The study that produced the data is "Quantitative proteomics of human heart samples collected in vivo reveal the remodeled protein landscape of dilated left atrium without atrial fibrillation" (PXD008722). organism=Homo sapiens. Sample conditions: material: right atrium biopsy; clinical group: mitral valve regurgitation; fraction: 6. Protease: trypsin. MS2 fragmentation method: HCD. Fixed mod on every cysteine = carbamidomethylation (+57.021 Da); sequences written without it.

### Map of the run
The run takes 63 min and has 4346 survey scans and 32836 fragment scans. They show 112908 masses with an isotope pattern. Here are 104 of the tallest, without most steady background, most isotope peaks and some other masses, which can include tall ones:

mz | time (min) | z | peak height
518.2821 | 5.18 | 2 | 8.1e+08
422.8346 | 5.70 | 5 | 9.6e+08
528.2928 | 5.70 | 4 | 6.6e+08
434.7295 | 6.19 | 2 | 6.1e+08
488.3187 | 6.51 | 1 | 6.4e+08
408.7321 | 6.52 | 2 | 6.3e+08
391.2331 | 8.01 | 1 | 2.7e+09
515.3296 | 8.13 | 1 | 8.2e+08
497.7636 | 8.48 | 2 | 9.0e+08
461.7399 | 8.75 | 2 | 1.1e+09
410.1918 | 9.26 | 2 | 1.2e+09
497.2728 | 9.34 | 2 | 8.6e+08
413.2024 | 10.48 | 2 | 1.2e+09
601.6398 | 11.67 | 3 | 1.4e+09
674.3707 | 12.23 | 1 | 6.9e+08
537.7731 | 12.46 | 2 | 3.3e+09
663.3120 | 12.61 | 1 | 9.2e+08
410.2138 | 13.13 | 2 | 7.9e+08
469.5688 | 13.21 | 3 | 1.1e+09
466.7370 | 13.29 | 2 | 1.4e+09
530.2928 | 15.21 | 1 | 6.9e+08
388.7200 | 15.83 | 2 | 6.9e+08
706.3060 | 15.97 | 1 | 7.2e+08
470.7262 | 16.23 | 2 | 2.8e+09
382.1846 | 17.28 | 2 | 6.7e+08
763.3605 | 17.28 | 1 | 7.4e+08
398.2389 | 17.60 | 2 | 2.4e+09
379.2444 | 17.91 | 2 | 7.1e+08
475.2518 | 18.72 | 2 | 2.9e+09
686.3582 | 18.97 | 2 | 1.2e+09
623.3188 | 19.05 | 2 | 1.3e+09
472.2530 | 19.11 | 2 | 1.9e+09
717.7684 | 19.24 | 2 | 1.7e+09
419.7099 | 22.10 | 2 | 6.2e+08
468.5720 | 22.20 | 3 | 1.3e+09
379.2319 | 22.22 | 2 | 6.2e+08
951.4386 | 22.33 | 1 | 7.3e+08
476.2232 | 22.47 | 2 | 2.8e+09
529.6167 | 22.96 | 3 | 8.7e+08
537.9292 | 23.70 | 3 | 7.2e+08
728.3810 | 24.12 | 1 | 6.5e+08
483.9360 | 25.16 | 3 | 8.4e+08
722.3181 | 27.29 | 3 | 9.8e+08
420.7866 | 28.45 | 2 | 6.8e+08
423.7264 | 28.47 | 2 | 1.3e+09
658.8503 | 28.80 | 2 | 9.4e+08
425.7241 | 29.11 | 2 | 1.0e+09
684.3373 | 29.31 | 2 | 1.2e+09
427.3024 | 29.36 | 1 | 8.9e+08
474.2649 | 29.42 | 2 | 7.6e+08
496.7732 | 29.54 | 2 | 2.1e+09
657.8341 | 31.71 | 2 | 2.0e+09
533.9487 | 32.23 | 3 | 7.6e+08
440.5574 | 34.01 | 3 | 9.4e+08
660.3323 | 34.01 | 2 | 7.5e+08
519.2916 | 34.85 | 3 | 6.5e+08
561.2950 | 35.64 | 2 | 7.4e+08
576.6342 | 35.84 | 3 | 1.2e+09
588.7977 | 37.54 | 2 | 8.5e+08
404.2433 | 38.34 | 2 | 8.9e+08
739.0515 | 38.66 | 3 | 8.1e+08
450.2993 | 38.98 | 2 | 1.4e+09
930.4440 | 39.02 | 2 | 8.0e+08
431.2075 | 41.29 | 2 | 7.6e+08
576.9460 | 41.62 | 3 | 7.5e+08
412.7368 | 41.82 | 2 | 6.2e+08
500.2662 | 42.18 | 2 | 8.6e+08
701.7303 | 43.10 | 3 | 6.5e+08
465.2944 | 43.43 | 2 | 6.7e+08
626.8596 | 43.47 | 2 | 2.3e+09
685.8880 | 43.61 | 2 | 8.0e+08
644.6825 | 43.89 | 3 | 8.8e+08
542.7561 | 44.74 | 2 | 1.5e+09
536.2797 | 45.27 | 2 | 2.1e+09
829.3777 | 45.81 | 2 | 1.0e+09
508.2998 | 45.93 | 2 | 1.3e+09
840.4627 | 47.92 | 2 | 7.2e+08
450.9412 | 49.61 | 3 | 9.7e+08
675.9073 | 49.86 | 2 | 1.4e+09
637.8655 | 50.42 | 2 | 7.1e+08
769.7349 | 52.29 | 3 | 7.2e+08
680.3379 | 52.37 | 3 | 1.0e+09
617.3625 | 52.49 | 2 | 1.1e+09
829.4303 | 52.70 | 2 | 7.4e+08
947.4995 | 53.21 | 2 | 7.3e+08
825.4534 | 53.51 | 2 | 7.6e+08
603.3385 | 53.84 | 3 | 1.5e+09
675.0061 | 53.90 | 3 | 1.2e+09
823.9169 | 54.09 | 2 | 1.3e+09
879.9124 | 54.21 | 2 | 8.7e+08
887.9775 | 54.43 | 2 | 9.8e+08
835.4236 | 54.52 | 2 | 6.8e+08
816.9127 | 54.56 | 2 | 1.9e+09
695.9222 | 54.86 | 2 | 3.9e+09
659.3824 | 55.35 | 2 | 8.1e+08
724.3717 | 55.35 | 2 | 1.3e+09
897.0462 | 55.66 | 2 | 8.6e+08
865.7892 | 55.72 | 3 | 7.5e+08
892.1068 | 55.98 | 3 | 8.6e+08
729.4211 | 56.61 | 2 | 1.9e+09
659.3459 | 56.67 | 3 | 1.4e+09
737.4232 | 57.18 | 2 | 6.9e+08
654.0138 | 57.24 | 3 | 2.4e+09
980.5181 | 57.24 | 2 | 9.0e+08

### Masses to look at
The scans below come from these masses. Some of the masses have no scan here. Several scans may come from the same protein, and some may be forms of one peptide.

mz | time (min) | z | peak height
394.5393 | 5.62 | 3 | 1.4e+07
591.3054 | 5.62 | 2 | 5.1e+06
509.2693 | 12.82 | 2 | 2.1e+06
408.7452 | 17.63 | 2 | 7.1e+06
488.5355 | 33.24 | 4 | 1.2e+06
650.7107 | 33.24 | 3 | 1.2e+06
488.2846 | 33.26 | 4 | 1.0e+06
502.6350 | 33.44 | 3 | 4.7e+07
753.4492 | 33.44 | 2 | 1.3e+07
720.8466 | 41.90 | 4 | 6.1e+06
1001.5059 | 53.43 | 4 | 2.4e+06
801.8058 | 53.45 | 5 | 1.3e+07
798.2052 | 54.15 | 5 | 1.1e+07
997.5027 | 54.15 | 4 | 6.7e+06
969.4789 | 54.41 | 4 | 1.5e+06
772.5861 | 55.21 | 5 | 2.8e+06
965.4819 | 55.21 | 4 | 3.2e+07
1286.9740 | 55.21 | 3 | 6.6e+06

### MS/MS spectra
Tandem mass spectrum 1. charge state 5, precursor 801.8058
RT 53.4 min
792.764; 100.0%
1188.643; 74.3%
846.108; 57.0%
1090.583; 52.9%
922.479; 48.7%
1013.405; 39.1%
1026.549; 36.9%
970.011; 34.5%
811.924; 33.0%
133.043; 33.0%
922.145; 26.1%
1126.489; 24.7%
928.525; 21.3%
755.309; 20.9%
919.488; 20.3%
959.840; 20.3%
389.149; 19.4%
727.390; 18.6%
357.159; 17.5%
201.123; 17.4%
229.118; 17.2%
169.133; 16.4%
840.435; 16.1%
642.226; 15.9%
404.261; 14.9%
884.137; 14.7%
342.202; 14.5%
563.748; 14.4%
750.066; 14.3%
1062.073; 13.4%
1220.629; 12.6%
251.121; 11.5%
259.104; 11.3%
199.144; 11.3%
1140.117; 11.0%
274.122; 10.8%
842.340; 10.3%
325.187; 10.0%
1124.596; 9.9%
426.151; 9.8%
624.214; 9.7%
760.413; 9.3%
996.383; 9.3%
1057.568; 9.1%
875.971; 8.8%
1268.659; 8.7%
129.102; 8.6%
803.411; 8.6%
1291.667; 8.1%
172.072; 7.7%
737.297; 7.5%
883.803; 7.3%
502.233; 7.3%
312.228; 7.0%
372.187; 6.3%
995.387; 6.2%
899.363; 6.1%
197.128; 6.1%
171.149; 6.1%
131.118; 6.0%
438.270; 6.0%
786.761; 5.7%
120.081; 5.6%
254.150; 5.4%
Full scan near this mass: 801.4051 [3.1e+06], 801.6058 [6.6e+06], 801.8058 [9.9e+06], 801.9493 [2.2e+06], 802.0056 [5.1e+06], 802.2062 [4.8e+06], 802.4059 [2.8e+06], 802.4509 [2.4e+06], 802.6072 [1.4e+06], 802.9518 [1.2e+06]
Possible peptides:
1) M(+15.99)FMSELSGNIIDICPVGALTSKPYAFTARPWETRK picked at isotope +2: 0.85
2) MFM(+15.99)SELSGNIIDICPVGALTSKPYAFTARPWETRK picked at isotope +2: 0.15
Protein: NADH-ubiquinone oxidoreductase 75 kDa subunit, mitochondrial (NDUFS1, P28331)
Assigned peaks for the first candidate: 792.764 -> y21 3+, 1188.643 -> y21 2+, 846.108 -> y22 3+, 1090.583 -> y19 2+, 922.479 -> y24 3+ isotope, 1013.405 -> b9, 1026.549 -> y17 2+, 970.011 -> y16 2+, 811.924 -> y13 2+, 133.043 -> imm(C(cam)), 922.145 -> y24 3+, 1126.489 -> b10, 755.309 -> b6, 919.488 -> y15 2+, 959.840 -> y25 3+, 389.149 -> int(DIC), 727.390 -> y19 3+, 357.159 -> int(CPV), 201.123 -> int(LS), 229.118 -> int(ID), 169.133 -> int(PV-CO), 642.226 -> b5, 404.261 -> y3, 884.137 -> y23 3+ isotope, 342.202 -> int(IID), 1062.073 -> y18 2+, 259.104 -> int(SGN), 1140.117 -> y20 2+, 274.122 -> int(IC), 842.340 -> b7, 325.187 -> int(PVGA), 426.151 -> b3, 624.214 -> b5-H2O, 760.413 -> y20 3+, 996.383 -> b9-NH3, 875.971 -> y14 2+, 1268.659 -> y22 2+, 129.102 -> y1-H2O, 803.411 -> y13-NH3 2+, 172.072 -> int(GN), 737.297 -> b6-H2O, 883.803 -> y23 3+, 502.233 -> int(IDIC), 372.187 -> int(LSGN), 995.387 -> b9-H2O, 899.363 -> b8, 197.128 -> int(PV), 438.270 -> int(PVGAL), 120.081 -> imm(F), 254.150 -> int(PVG)

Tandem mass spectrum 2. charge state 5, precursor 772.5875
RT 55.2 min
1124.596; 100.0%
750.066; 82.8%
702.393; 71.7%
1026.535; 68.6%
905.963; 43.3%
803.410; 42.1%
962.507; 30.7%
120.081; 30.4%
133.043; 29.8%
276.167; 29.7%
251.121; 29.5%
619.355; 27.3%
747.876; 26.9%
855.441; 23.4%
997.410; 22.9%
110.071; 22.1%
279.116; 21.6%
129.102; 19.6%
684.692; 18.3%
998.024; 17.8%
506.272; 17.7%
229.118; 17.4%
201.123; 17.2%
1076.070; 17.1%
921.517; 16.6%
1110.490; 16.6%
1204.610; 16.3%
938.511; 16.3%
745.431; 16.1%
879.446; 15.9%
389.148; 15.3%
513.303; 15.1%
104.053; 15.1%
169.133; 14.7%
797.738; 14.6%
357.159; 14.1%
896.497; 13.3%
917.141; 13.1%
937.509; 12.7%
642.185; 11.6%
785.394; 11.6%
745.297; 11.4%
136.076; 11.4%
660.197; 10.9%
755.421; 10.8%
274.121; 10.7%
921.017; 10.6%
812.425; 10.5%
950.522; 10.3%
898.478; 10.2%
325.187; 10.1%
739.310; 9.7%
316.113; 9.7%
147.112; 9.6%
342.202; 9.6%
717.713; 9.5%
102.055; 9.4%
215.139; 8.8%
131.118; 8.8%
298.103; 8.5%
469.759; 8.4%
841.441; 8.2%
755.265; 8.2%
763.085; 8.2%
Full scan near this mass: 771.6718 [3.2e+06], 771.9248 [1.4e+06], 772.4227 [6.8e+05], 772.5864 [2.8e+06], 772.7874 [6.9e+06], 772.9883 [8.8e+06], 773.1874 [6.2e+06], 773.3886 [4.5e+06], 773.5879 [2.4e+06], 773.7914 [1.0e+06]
Possible peptides:
1) MFMSELSGNIIDICPVGALTSKPYAFTARPWETR: 0.90
Protein: NADH-ubiquinone oxidoreductase 75 kDa subunit, mitochondrial (NDUFS1, P28331)
Assigned peaks: 1124.596 -> y20 2+, 750.066 -> y20 3+, 1026.535 -> y18 2+, 905.963 -> y15 2+, 803.410 -> y21 3+, 962.507 -> y16 2+, 120.081 -> imm(F), 133.043 -> imm(C(cam)), 276.167 -> y2, 251.121 -> a2, 747.876 -> y12 2+, 855.441 -> y14 2+, 997.410 -> b9, 279.116 -> b2, 684.692 -> y18 3+, 998.024 -> y17 2+, 229.118 -> int(ID), 201.123 -> int(LS), 1076.070 -> y19 2+, 1110.490 -> b10, 1204.610 -> y21 2+, 879.446 -> y23 3+, 389.148 -> int(DIC), 104.053 -> imm(M), 357.159 -> int(CPV), 917.141 -> y24 3+, 136.076 -> imm(Y), 274.121 -> int(IC), 325.187 -> int(PVGA), 739.310 -> b6, 342.202 -> int(IID), 717.713 -> y19 3+, 102.055 -> imm(E), 215.139 -> int(LT)

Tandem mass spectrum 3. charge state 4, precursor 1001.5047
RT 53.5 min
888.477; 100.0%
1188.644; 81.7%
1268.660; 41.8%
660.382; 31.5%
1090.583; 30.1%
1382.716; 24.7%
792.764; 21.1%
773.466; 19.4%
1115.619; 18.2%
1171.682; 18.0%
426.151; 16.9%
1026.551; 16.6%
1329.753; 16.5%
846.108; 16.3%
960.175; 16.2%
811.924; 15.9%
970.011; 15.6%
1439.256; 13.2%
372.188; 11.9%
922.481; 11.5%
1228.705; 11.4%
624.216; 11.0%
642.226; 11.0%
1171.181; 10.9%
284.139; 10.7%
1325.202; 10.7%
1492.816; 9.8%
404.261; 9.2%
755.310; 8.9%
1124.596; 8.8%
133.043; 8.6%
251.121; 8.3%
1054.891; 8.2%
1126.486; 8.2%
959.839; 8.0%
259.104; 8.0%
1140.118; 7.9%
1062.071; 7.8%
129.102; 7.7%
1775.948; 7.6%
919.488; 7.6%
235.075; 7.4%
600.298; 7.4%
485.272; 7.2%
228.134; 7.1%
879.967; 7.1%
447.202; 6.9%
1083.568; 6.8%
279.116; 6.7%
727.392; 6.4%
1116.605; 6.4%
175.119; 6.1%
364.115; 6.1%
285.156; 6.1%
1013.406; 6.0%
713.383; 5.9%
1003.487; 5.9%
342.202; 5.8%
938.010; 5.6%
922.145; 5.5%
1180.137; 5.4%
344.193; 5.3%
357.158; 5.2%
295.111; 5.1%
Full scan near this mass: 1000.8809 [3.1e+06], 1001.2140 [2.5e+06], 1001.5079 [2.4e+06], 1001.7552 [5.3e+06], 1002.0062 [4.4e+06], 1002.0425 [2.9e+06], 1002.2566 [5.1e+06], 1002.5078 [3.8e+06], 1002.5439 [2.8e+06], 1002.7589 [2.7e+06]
Possible peptides:
1) M(+15.99)FMSELSGNIIDICPVGALTSKPYAFTARPWETRK: 0.60
2) MFM(+15.99)SELSGNIIDICPVGALTSKPYAFTARPWETRK: 0.35
Protein: NADH-ubiquinone oxidoreductase 75 kDa subunit, mitochondrial (NDUFS1, P28331)
Assigned peaks for the first candidate: 1188.644 -> y21 2+, 1268.660 -> y22 2+, 1090.583 -> y19 2+, 1382.716 -> y24 2+, 792.764 -> y21 3+, 426.151 -> b3, 1026.551 -> y17 2+, 846.108 -> y22 3+, 960.175 -> y25 3+ isotope, 811.924 -> y13 2+, 970.011 -> y16 2+, 1439.256 -> y25 2+, 372.188 -> int(LSGN), 922.481 -> y24 3+ isotope, 624.216 -> b5-H2O, 642.226 -> b5, 284.139 -> int(PW), 1325.202 -> y23 2+, 404.261 -> y3, 755.310 -> b6, 133.043 -> imm(C(cam)), 251.121 -> int(FM-CO), 1126.486 -> b10, 959.839 -> y25 3+, 259.104 -> int(SGN), 1140.118 -> y20 2+, 1062.071 -> y18 2+, 129.102 -> y1-H2O, 919.488 -> y15 2+, 1083.568 -> y29 3+, 279.116 -> int(FM), 727.392 -> y19 3+, 285.156 -> int(GNI), 1013.406 -> b9, 342.202 -> int(IID), 922.145 -> y24 3+, 1180.137 -> y21-NH3 2+, 357.158 -> int(CPV), 295.111 -> b2
Looks chimeric with: GAVPWYTINLDLPPYKR/2 at m/z 1002.04, with 175.119 -> y1, 228.134 -> b3, 660.382 -> y5, 773.466 -> y6, 1115.619 -> y9, 1228.705 -> y10, 1329.753 -> y11, 1492.816 -> y12, 1775.948 -> y14

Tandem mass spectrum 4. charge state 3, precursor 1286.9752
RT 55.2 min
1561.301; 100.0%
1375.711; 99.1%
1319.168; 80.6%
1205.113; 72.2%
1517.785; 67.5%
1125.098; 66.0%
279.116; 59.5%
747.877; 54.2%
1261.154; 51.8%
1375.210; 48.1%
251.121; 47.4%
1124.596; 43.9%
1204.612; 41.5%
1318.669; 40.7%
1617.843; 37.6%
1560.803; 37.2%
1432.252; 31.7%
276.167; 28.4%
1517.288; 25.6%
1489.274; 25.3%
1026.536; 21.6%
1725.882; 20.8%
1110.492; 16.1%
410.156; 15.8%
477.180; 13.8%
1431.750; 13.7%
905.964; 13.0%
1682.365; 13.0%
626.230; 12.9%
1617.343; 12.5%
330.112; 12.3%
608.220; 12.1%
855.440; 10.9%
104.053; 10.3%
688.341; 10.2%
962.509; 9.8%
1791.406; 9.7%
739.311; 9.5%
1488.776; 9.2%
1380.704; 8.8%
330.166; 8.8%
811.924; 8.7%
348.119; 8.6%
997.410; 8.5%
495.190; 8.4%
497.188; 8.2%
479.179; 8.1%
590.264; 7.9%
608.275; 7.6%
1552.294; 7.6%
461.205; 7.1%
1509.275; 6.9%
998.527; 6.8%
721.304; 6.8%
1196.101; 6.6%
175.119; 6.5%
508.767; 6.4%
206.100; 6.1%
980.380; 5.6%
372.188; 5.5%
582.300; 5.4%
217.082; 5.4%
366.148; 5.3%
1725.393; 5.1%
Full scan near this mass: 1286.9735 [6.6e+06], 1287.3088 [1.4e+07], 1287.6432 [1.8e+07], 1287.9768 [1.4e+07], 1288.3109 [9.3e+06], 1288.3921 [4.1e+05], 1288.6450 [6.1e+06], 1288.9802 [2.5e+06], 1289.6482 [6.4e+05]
The same neutral mass as scan 2, in a different charge state and at about the same time. The peaks in common include that scan's y2, y12 2+, y14 2+, y15 2+, y16 2+, y18 2+, y20 2+ and y21 2+.
Possible peptides:
1) MFMSELSGNIIDICPVGALTSKPYAFTARPWETR: 0.99
Protein: NADH-ubiquinone oxidoreductase 75 kDa subunit, mitochondrial (NDUFS1, P28331)
Assigned peaks: 1561.301 -> y28 2+ isotope, 1375.711 -> y24 2+ isotope, 1319.168 -> y23 2+ isotope, 1205.113 -> y21 2+ isotope, 1517.785 -> y27 2+ isotope, 1125.098 -> y20 2+ isotope, 279.116 -> b2, 747.877 -> y12 2+, 1261.154 -> y22 2+, 1375.210 -> y24 2+, 251.121 -> a2, 1124.596 -> y20 2+, 1204.612 -> y21 2+, 1318.669 -> y23 2+, 1617.843 -> y29 2+ isotope, 1560.803 -> y28 2+, 1432.252 -> y25 2+ isotope, 276.167 -> y2, 1517.288 -> y27 2+, 1489.274 -> y26 2+ isotope, 1026.536 -> y18 2+, 1110.492 -> b10, 410.156 -> b3, 1431.750 -> y25 2+, 905.964 -> y15 2+, 626.230 -> b5, 1617.343 -> y29 2+, 330.112 -> int(MSE-H2O), 608.220 -> b5-H2O, 855.440 -> y14 2+, 104.053 -> imm(M), 688.341 -> y5, 962.509 -> y16 2+, 739.311 -> b6, 1488.776 -> y26 2+, 330.166 -> int(SEL), 811.924 -> y13 2+, 348.119 -> int(MSE), 997.410 -> b9, 495.190 -> int(FMSE), 497.188 -> b4, 479.179 -> b4-H2O, 1552.294 -> y28-NH3 2+, 461.205 -> int(MSEL), 721.304 -> b6-H2O, 1196.101 -> y21-NH3 2+, 175.119 -> y1, 508.767 -> y8 2+, 980.380 -> b9-NH3, 372.188 -> int(LSGN), 582.300 -> y9 2+, 217.082 -> int(SE), 366.148 -> int(FMS), 1725.393 -> y31 2+

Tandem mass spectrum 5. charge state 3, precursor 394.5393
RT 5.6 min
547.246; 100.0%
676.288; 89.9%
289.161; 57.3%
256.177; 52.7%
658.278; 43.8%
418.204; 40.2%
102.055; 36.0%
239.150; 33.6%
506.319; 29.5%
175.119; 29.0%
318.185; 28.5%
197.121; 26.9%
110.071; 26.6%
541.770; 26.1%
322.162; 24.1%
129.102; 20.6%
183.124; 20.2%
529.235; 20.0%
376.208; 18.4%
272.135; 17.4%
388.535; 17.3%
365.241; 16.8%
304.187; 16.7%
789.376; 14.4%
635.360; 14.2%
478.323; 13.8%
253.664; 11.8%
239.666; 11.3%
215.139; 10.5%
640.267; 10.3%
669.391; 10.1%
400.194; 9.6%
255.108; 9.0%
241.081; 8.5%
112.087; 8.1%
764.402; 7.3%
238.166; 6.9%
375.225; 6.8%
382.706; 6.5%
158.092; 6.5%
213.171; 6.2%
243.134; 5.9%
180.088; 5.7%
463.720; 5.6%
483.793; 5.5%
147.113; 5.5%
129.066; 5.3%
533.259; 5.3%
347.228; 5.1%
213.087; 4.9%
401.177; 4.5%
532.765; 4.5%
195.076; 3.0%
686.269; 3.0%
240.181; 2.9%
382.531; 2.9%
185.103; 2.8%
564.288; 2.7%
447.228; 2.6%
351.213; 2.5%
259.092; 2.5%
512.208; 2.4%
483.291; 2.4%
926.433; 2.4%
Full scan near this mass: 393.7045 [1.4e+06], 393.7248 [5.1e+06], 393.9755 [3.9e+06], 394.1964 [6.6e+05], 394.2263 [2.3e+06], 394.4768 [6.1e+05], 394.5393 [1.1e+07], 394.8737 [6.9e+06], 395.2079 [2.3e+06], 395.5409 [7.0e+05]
Possible peptides:
1) VRHLEEENR: 0.99
Protein: Methylglutaconyl-CoA hydratase, mitochondrial (AUH, Q13825)
Assigned peaks: 547.246 -> y4, 676.288 -> y5, 289.161 -> y2, 256.177 -> b2, 658.278 -> y5-H2O, 418.204 -> y3, 102.055 -> imm(E), 239.150 -> b2-NH3, 506.319 -> b4, 175.119 -> y1, 318.185 -> b5 2+, 197.121 -> b3 2+, 110.071 -> imm(H), 541.770 -> y8 2+, 529.235 -> y4-H2O, 376.208 -> b3-NH3, 272.135 -> y2-NH3, 388.535 -> parent-H2O 3+, 365.241 -> a3, 789.376 -> y6, 635.360 -> b5, 478.323 -> a4, 253.664 -> b4 2+, 215.139 -> int(LE-CO), 400.194 -> y3-H2O, 241.081 -> int(EE-H2O), 112.087 -> imm(R-NH3), 764.402 -> b6, 238.166 -> b2-H2O, 375.225 -> b3-H2O, 382.706 -> b6 2+, 158.092 -> y1-NH3, 243.134 -> int(LE), 463.720 -> y7 2+, 533.259 -> y8-NH3 2+, 401.177 -> y3-NH3, 532.765 -> y8-H2O 2+, 447.228 -> b7 2+, 259.092 -> int(EE), 926.433 -> y7

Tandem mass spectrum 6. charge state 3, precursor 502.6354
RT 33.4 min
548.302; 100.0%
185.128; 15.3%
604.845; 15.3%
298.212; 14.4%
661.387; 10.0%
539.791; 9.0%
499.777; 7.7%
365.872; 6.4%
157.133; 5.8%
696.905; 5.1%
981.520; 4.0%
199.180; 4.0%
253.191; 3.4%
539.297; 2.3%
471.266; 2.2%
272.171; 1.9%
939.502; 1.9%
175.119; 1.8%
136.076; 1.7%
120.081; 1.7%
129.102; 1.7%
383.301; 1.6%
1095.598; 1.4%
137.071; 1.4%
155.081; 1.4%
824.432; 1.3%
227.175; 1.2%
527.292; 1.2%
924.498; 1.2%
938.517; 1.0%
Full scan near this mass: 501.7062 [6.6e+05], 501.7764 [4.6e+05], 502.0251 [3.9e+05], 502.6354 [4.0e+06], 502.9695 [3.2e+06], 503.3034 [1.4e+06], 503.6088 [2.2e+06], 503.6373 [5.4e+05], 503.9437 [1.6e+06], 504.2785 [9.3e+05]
Possible peptides:
1) LAIIPGGGGTQRLPR: 0.99
Protein: Methylglutaconyl-CoA hydratase, mitochondrial (AUH, Q13825)
Assigned peaks: 548.302 -> y11 2+, 185.128 -> b2, 604.845 -> y12 2+, 298.212 -> b3, 661.387 -> y13 2+, 539.791 -> y11-NH3 2+, 499.777 -> y10 2+, 157.133 -> a2, 696.905 -> y14 2+, 981.520 -> y10-NH3, 199.180 -> int(II-CO), 539.297 -> y11-H2O 2+, 471.266 -> y9 2+, 272.171 -> y2, 175.119 -> y1, 1095.598 -> y11, 155.081 -> int(PG), 227.175 -> int(II), 924.498 -> y9-NH3

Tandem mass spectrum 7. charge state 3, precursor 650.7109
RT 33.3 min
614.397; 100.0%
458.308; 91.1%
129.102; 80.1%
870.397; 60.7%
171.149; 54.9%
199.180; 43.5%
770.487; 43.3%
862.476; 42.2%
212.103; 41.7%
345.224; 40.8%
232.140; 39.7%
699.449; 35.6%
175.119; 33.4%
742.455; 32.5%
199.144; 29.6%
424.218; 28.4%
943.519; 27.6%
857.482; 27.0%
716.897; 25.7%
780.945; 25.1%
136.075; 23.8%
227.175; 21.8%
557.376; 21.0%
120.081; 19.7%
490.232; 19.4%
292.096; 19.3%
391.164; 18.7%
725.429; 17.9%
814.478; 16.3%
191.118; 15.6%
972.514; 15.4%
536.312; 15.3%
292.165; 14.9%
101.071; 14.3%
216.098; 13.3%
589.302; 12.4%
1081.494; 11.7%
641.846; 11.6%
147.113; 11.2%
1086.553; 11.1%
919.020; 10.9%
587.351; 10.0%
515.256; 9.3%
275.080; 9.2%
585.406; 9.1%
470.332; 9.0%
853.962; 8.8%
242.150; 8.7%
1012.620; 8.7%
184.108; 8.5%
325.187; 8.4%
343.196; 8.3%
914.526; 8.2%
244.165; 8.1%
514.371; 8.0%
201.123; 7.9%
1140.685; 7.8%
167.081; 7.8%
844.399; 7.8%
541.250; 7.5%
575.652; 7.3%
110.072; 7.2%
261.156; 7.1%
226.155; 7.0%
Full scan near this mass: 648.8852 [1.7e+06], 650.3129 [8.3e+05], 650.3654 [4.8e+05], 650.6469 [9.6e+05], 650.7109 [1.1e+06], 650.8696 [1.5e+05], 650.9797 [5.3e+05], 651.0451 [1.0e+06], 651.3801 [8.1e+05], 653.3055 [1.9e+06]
Possible peptides:
1) ILYKYEQNKANALLIR: 0.99
Protein: Guanine nucleotide-binding protein subunit alpha-11 (GNA11, P29992)
Assigned peaks: 199.180 -> a2, 770.487 -> y7, 862.476 -> y14 2+, 699.449 -> y6, 175.119 -> y1, 716.897 -> y12 2+, 780.945 -> y13 2+, 136.075 -> imm(Y), 227.175 -> b2, 101.071 -> imm(Q), 919.020 -> y15 2+, 585.406 -> y5, 853.962 -> y14-NH3 2+, 1012.620 -> y9, 514.371 -> y4, 1140.685 -> y10
Looks chimeric with: VVSGM(+15.99)VNCNDDQGVLLGR/3 at m/z 650.31, with 199.144 -> b2, 232.140 -> y2, 343.196 -> b4, 345.224 -> y3, 458.308 -> y4, 490.232 -> b5, 557.376 -> y5, 589.302 -> b6, 614.397 -> y6, 742.455 -> y7, 857.482 -> y8, 972.514 -> y9, 1086.553 -> y10

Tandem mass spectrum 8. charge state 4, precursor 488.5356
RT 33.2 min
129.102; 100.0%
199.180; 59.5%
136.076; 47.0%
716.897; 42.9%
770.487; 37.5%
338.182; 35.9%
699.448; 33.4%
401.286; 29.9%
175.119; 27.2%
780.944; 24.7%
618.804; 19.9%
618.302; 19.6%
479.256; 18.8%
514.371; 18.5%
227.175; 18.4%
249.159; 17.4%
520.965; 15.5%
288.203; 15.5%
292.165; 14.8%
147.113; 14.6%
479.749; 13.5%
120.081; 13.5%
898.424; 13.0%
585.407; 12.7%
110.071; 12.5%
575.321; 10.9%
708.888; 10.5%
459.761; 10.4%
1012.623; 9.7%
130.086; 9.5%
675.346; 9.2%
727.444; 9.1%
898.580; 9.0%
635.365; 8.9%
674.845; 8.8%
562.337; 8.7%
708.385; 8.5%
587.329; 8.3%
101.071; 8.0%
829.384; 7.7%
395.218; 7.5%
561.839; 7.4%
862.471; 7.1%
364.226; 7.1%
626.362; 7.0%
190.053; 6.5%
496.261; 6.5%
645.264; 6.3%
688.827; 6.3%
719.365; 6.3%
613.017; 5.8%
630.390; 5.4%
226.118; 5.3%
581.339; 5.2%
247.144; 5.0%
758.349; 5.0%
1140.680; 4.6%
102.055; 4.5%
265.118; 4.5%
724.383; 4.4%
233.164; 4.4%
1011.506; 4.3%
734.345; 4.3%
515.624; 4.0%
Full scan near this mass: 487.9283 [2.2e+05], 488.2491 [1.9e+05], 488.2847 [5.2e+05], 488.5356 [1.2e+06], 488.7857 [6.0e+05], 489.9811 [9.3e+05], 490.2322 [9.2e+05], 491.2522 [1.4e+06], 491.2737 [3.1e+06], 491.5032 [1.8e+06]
Possible peptides:
1) ILYKYEQNKANALLIR picked at isotope +1: 0.99
Protein: Guanine nucleotide-binding protein subunit alpha-11 (GNA11, P29992)
Assigned peaks: 199.180 -> a2, 136.076 -> imm(Y), 716.897 -> y12 2+, 770.487 -> y7, 699.448 -> y6, 401.286 -> y3, 175.119 -> y1, 780.944 -> y13 2+, 514.371 -> y4, 227.175 -> b2, 520.965 -> y13 3+, 288.203 -> y2, 292.165 -> int(YK), 585.407 -> y5, 575.321 -> y14 3+, 708.888 -> y12-NH3 2+ isotope, 1012.623 -> y9, 675.346 -> b11-NH3 2+ isotope, 898.580 -> y8, 635.365 -> y11 2+, 674.845 -> b11-NH3 2+, 562.337 -> y10-NH3 2+, 708.385 -> y12-NH3 2+, 101.071 -> imm(Q), 862.471 -> y14 2+, 626.362 -> y11-H2O 2+, 613.017 -> y15 3+, 1140.680 -> y10, 102.055 -> imm(E)

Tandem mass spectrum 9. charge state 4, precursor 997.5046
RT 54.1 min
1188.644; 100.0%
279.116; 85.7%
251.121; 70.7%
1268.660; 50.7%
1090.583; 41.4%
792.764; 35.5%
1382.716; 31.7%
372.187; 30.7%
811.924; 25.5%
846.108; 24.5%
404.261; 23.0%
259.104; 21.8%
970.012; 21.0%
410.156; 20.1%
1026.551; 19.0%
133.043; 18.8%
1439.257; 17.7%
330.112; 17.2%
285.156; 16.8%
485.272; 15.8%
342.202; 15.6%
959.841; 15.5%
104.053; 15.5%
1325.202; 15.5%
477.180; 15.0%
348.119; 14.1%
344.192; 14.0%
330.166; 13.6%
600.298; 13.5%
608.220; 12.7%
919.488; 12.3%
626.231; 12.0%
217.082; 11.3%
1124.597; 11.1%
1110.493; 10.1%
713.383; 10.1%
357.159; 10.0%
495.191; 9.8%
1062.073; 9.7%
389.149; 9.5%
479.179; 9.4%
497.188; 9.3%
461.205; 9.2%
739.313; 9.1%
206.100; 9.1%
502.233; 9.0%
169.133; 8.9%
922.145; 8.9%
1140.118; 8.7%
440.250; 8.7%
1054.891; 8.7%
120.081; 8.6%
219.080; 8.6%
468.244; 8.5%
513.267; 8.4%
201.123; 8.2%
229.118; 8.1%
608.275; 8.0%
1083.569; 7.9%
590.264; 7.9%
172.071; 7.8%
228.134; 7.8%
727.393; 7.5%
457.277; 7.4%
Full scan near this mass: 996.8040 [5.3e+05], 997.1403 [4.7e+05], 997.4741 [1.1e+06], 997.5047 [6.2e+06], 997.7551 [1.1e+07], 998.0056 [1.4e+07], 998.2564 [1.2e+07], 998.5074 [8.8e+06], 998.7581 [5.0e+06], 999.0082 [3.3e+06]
Against scan 4, this peptide measures about 128.09 Da heavier. Recurring here: scan 4's b2, b3, b4, b5, b6 and b10. Shifted by that mass, divided by the ion's charge: scan 4's y2 to 404.261 (y3 here), y12 2+ to 811.924 (y13 2+ here), y14 2+ to 919.488 (y15 2+ here), y15 2+ to 970.012 (y16 2+ here), y16 2+ to 1026.551 (y17 2+ here).
Possible peptides:
1) MFMSELSGNIIDICPVGALTSKPYAFTARPWETRK: 0.99
Protein: NADH-ubiquinone oxidoreductase 75 kDa subunit, mitochondrial (NDUFS1, P28331)
Assigned peaks: 1188.644 -> y21 2+, 279.116 -> b2, 251.121 -> a2, 1268.660 -> y22 2+, 1090.583 -> y19 2+, 792.764 -> y21 3+, 1382.716 -> y24 2+, 372.187 -> int(LSGN), 811.924 -> y13 2+, 846.108 -> y22 3+, 404.261 -> y3, 259.104 -> int(SGN), 970.012 -> y16 2+, 410.156 -> b3, 1026.551 -> y17 2+, 133.043 -> imm(C(cam)), 1439.257 -> y25 2+, 330.112 -> int(MSE-H2O), 285.156 -> int(GNI), 342.202 -> int(IID), 959.841 -> y25 3+, 104.053 -> imm(M), 1325.202 -> y23 2+, 348.119 -> int(MSE), 330.166 -> int(SEL), 608.220 -> b5-H2O, 919.488 -> y15 2+, 626.231 -> b5, 217.082 -> int(SE), 1110.493 -> b10, 357.159 -> int(CPV), 495.191 -> int(FMSE), 1062.073 -> y18 2+, 389.149 -> int(DIC), 479.179 -> b4-H2O, 497.188 -> b4, 461.205 -> int(MSEL), 739.313 -> b6, 502.233 -> int(IDIC), 922.145 -> y24 3+, 1140.118 -> y20 2+, 120.081 -> imm(F), 219.080 -> int(MS), 201.123 -> int(LS), 229.118 -> int(ID), 1083.569 -> y29 3+, 172.071 -> int(GN), 228.134 -> int(NI), 727.393 -> y19 3+

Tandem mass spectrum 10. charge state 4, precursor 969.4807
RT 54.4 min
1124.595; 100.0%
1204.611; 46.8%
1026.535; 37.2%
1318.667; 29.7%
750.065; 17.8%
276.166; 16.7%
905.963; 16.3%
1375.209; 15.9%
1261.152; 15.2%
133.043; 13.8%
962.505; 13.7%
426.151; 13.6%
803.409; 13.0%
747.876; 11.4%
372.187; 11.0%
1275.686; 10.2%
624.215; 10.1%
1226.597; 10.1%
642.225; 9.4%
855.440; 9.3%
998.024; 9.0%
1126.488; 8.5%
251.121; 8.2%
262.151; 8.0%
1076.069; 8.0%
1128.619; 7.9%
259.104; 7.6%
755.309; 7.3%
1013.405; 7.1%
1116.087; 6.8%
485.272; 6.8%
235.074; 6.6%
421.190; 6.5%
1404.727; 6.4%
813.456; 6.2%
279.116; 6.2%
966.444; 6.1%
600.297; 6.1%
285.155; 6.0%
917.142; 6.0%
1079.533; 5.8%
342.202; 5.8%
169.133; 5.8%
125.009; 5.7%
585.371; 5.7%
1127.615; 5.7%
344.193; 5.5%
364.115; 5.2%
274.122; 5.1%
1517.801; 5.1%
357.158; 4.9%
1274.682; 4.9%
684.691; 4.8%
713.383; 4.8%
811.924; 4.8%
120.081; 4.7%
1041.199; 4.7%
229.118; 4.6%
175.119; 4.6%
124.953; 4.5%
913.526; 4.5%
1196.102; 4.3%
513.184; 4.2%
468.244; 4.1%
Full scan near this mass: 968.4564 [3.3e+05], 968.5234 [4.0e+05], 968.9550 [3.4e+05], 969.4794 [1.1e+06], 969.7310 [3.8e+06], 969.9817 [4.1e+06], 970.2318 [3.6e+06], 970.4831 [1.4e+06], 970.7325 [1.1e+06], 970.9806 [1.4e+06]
Compared with scan 4, this peptide measures about 15.99 Da heavier. The peaks in common include scan 4's y15 2+, y16 2+, y18 2+, y20 2+, y21 2+, y22 2+, y23 2+ and y24 2+. Moved by the same mass: that scan's b3 to 426.151, b4 to 513.184, b5 to 642.225, b6 to 755.309, b9 to 1013.405.
Possible peptides:
1) MFM(+15.99)SELSGNIIDICPVGALTSKPYAFTARPWETR: 0.85
2) M(+15.99)FMSELSGNIIDICPVGALTSKPYAFTARPWETR: 0.15
Protein: NADH-ubiquinone oxidoreductase 75 kDa subunit, mitochondrial (NDUFS1, P28331)
Assigned peaks for the first candidate: 1124.595 -> y20 2+, 1204.611 -> y21 2+, 1026.535 -> y18 2+, 1318.667 -> y23 2+, 750.065 -> y20 3+, 276.166 -> y2, 905.963 -> y15 2+, 1375.209 -> y24 2+, 1261.152 -> y22 2+, 133.043 -> imm(C(cam)), 962.505 -> y16 2+, 426.151 -> b3, 803.409 -> y21 3+, 747.876 -> y12 2+, 372.187 -> int(LSGN), 624.215 -> b5-H2O, 642.225 -> b5, 855.440 -> y14 2+, 998.024 -> y17 2+, 1126.488 -> b10, 251.121 -> a2, 1076.069 -> y19 2+, 259.104 -> int(SGN), 755.309 -> b6, 1013.405 -> b9, 1116.087 -> y20-NH3 2+, 235.074 -> int(M(+15.99)S), 279.116 -> b2, 285.155 -> int(GNI), 917.142 -> y24 3+, 342.202 -> int(IID), 364.115 -> int(M(+15.99)SE), 274.122 -> int(IC), 357.158 -> int(CPV), 684.691 -> y18 3+, 811.924 -> y13 2+, 120.081 -> imm(F), 229.118 -> int(ID), 175.119 -> y1, 1196.102 -> y21-NH3 2+, 513.184 -> b4
Looks chimeric with: FLCLEFSQVNNPLISR/2 at m/z 969.00, with 262.151 -> y2, 421.190 -> b3, 585.371 -> y5, 813.456 -> y7, 1127.615 -> y10, 1274.682 -> y11

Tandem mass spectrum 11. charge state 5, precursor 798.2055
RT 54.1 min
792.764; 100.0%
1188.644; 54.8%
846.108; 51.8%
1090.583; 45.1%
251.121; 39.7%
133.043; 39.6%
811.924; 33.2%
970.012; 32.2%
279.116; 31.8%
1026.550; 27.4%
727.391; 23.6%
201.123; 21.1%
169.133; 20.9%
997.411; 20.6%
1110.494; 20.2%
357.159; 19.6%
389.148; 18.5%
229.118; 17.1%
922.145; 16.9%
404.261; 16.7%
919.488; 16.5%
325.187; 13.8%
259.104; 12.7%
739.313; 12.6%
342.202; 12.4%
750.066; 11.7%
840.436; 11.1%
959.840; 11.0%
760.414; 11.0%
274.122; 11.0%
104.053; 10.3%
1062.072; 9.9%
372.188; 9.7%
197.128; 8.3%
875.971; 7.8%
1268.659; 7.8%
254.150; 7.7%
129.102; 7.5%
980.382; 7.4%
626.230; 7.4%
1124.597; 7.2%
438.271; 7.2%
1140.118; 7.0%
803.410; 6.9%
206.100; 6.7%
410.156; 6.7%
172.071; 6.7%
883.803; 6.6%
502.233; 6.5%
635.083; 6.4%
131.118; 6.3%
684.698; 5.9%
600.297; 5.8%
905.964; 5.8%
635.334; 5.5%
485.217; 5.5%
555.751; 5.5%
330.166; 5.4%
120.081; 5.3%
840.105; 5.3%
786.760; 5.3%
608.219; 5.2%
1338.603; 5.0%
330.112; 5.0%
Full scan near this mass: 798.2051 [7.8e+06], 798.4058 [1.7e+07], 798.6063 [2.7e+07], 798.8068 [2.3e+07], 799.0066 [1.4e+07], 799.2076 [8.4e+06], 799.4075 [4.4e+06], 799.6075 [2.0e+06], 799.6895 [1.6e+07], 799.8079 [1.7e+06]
Same neutral mass as scan 9, at another charge and at about the same time. The peaks in common include that scan's y19 3+, y20 2+, y21 2+, y21 3+, y22 2+, y22 3+, y24 3+ and y25 3+.
Possible peptides:
1) MFMSELSGNIIDICPVGALTSKPYAFTARPWETRK: 0.99
Protein: NADH-ubiquinone oxidoreductase 75 kDa subunit, mitochondrial (NDUFS1, P28331)
Assigned peaks: 792.764 -> y21 3+, 1188.644 -> y21 2+, 846.108 -> y22 3+, 1090.583 -> y19 2+, 251.121 -> a2, 133.043 -> imm(C(cam)), 811.924 -> y13 2+, 970.012 -> y16 2+, 279.116 -> b2, 1026.550 -> y17 2+, 727.391 -> y19 3+, 201.123 -> int(LS), 169.133 -> int(PV-CO), 997.411 -> b9, 1110.494 -> b10, 357.159 -> int(CPV), 389.148 -> int(DIC), 229.118 -> int(ID), 922.145 -> y24 3+, 404.261 -> y3, 919.488 -> y15 2+, 325.187 -> int(PVGA), 259.104 -> int(SGN), 739.313 -> b6, 342.202 -> int(IID), 959.840 -> y25 3+, 760.414 -> y20 3+, 274.122 -> int(IC), 104.053 -> imm(M), 1062.072 -> y18 2+, 372.188 -> int(LSGN), 197.128 -> int(PV), 875.971 -> y14 2+, 1268.659 -> y22 2+, 254.150 -> int(PVG), 129.102 -> y1-H2O, 980.382 -> b9-NH3, 626.230 -> b5, 438.271 -> int(PVGAL), 1140.118 -> y20 2+, 803.410 -> y13-NH3 2+, 410.156 -> b3, 172.071 -> int(GN), 883.803 -> y23 3+, 502.233 -> int(IDIC), 330.166 -> int(SEL), 120.081 -> imm(F), 608.219 -> b5-H2O, 1338.603 -> b12

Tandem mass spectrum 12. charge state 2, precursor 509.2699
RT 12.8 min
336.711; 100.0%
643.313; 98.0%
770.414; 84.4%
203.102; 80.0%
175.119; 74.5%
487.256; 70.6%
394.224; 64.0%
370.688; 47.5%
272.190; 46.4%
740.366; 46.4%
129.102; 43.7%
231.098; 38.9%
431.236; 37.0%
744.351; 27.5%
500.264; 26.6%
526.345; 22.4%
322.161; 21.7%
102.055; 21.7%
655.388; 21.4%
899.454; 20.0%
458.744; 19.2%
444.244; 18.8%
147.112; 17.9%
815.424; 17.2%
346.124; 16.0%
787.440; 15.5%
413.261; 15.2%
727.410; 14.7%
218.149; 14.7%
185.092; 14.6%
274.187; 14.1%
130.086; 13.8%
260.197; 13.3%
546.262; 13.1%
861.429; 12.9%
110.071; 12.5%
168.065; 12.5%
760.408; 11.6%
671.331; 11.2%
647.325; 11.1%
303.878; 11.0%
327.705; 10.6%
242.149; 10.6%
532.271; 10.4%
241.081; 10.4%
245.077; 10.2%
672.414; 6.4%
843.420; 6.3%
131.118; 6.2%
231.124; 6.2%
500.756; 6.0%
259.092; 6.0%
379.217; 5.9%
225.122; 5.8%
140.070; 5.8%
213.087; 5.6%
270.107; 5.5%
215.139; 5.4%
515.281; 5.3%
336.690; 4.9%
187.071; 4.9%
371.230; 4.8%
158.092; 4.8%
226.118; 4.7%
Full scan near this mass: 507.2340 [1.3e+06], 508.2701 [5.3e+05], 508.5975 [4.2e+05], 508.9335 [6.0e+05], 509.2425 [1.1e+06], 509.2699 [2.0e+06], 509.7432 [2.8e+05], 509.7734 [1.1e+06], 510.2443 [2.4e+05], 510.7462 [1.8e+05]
Possible peptides:
1) TEDELRVR: 0.99
Protein: Methylglutaconyl-CoA hydratase, mitochondrial (AUH, Q13825)
Assigned peaks: 336.711 -> y5 2+, 770.414 -> y6-NH3, 203.102 -> a2, 175.119 -> y1, 394.224 -> y6 2+, 272.190 -> y4 2+, 231.098 -> b2, 744.351 -> b6, 500.264 -> parent-H2O 2+, 526.345 -> y4-NH3, 102.055 -> imm(E), 655.388 -> y5-NH3, 899.454 -> y7-NH3, 458.744 -> y7 2+, 815.424 -> a7, 346.124 -> b3, 787.440 -> y6, 413.261 -> y3-NH3, 274.187 -> y2, 327.705 -> y5-H2O 2+, 245.077 -> int(ED), 672.414 -> y5, 843.420 -> b7, 500.756 -> parent-NH3 2+, 213.087 -> b2-H2O, 158.092 -> y1-NH3

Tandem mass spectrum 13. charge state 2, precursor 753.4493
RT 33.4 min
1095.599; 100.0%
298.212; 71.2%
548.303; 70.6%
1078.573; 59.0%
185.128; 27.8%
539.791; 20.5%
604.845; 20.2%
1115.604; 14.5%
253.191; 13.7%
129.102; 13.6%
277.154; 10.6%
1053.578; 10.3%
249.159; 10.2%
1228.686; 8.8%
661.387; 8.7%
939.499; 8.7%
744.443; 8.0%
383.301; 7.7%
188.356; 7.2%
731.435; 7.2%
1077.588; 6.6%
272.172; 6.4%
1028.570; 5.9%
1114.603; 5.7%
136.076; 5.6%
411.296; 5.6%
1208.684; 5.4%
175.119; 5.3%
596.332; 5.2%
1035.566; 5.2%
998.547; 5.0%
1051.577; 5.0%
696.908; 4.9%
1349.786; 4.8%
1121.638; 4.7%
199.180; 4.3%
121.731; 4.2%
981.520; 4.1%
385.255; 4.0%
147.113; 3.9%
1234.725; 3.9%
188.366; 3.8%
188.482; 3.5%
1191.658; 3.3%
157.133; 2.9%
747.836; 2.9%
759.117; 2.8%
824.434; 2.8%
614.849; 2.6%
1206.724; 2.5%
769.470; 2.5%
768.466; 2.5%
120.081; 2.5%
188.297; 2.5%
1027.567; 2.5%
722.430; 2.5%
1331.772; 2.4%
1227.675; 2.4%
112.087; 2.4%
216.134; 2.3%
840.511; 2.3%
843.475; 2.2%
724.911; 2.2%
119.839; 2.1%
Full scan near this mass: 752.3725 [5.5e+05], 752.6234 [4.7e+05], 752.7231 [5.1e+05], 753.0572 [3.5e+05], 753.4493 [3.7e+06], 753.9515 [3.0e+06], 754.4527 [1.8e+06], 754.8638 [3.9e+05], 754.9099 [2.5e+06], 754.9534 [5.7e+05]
Same neutral mass as scan 6, in a different charge state and at about the same time. Shared peaks include that scan's b3, y1, y2, y11, y11 2+, y12 2+, y13 2+ and y14 2+.
Possible peptides:
1) LAIIPGGGGTQRLPR: 0.99
Protein: Methylglutaconyl-CoA hydratase, mitochondrial (AUH, Q13825)
Assigned peaks: 1095.599 -> y11, 298.212 -> b3, 548.303 -> y11 2+, 1078.573 -> y11-NH3, 185.128 -> b2, 539.791 -> y11-NH3 2+, 604.845 -> y12 2+, 661.387 -> y13 2+, 744.443 -> parent-H2O 2+, 383.301 -> a4, 1077.588 -> y11-H2O, 272.172 -> y2, 411.296 -> b4, 1208.684 -> y12, 175.119 -> y1, 596.332 -> y12-NH3 2+, 998.547 -> y10, 696.908 -> y14 2+, 1121.638 -> b12, 981.520 -> y10-NH3, 385.255 -> y3, 1234.725 -> b13, 1191.658 -> y12-NH3, 157.133 -> a2, 1206.724 -> a13, 1331.772 -> b14, 112.087 -> imm(R-NH3)

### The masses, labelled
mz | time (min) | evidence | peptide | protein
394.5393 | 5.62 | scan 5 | VRHLEEENR | AUH
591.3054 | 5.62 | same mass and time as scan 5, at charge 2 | VRHLEEENR | AUH
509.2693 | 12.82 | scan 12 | TEDELRVR | AUH
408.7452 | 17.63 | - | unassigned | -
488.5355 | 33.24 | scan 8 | ILYKYEQNKANALLIR picked at isotope +1 | GNA11
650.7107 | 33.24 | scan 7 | ILYKYEQNKANALLIR | GNA11
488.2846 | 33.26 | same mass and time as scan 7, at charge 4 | ILYKYEQNKANALLIR | GNA11
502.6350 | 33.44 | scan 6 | LAIIPGGGGTQRLPR | AUH
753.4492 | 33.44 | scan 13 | LAIIPGGGGTQRLPR | AUH
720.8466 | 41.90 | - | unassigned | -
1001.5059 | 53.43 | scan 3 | M(+15.99)FMSELSGNIIDICPVGALTSKPYAFTARPWETRK (site uncertain) | NDUFS1
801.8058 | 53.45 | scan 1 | M(+15.99)FMSELSGNIIDICPVGALTSKPYAFTARPWETRK picked at isotope +2 (site uncertain) | NDUFS1
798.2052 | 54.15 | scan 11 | MFMSELSGNIIDICPVGALTSKPYAFTARPWETRK | NDUFS1
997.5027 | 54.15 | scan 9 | MFMSELSGNIIDICPVGALTSKPYAFTARPWETRK | NDUFS1
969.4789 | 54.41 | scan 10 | MFM(+15.99)SELSGNIIDICPVGALTSKPYAFTARPWETR (site uncertain) | NDUFS1
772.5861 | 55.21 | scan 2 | MFMSELSGNIIDICPVGALTSKPYAFTARPWETR | NDUFS1
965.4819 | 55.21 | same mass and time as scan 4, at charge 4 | MFMSELSGNIIDICPVGALTSKPYAFTARPWETR | NDUFS1
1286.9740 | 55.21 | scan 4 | MFMSELSGNIIDICPVGALTSKPYAFTARPWETR | NDUFS1

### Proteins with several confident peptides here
- Scans 1, 2, 3, 4, 9, 10 and 11: 2 peptides of NADH-ubiquinone oxidoreductase 75 kDa subunit, mitochondrial (NDUFS1, P28331). These scans cover residues 213-247 of its 727 residues.
- Scans 5, 6, 12 and 13: 3 peptides of Methylglutaconyl-CoA hydratase, mitochondrial (AUH, Q13825). These scans cover residues 73-87 and 212-226 of its 339 residues.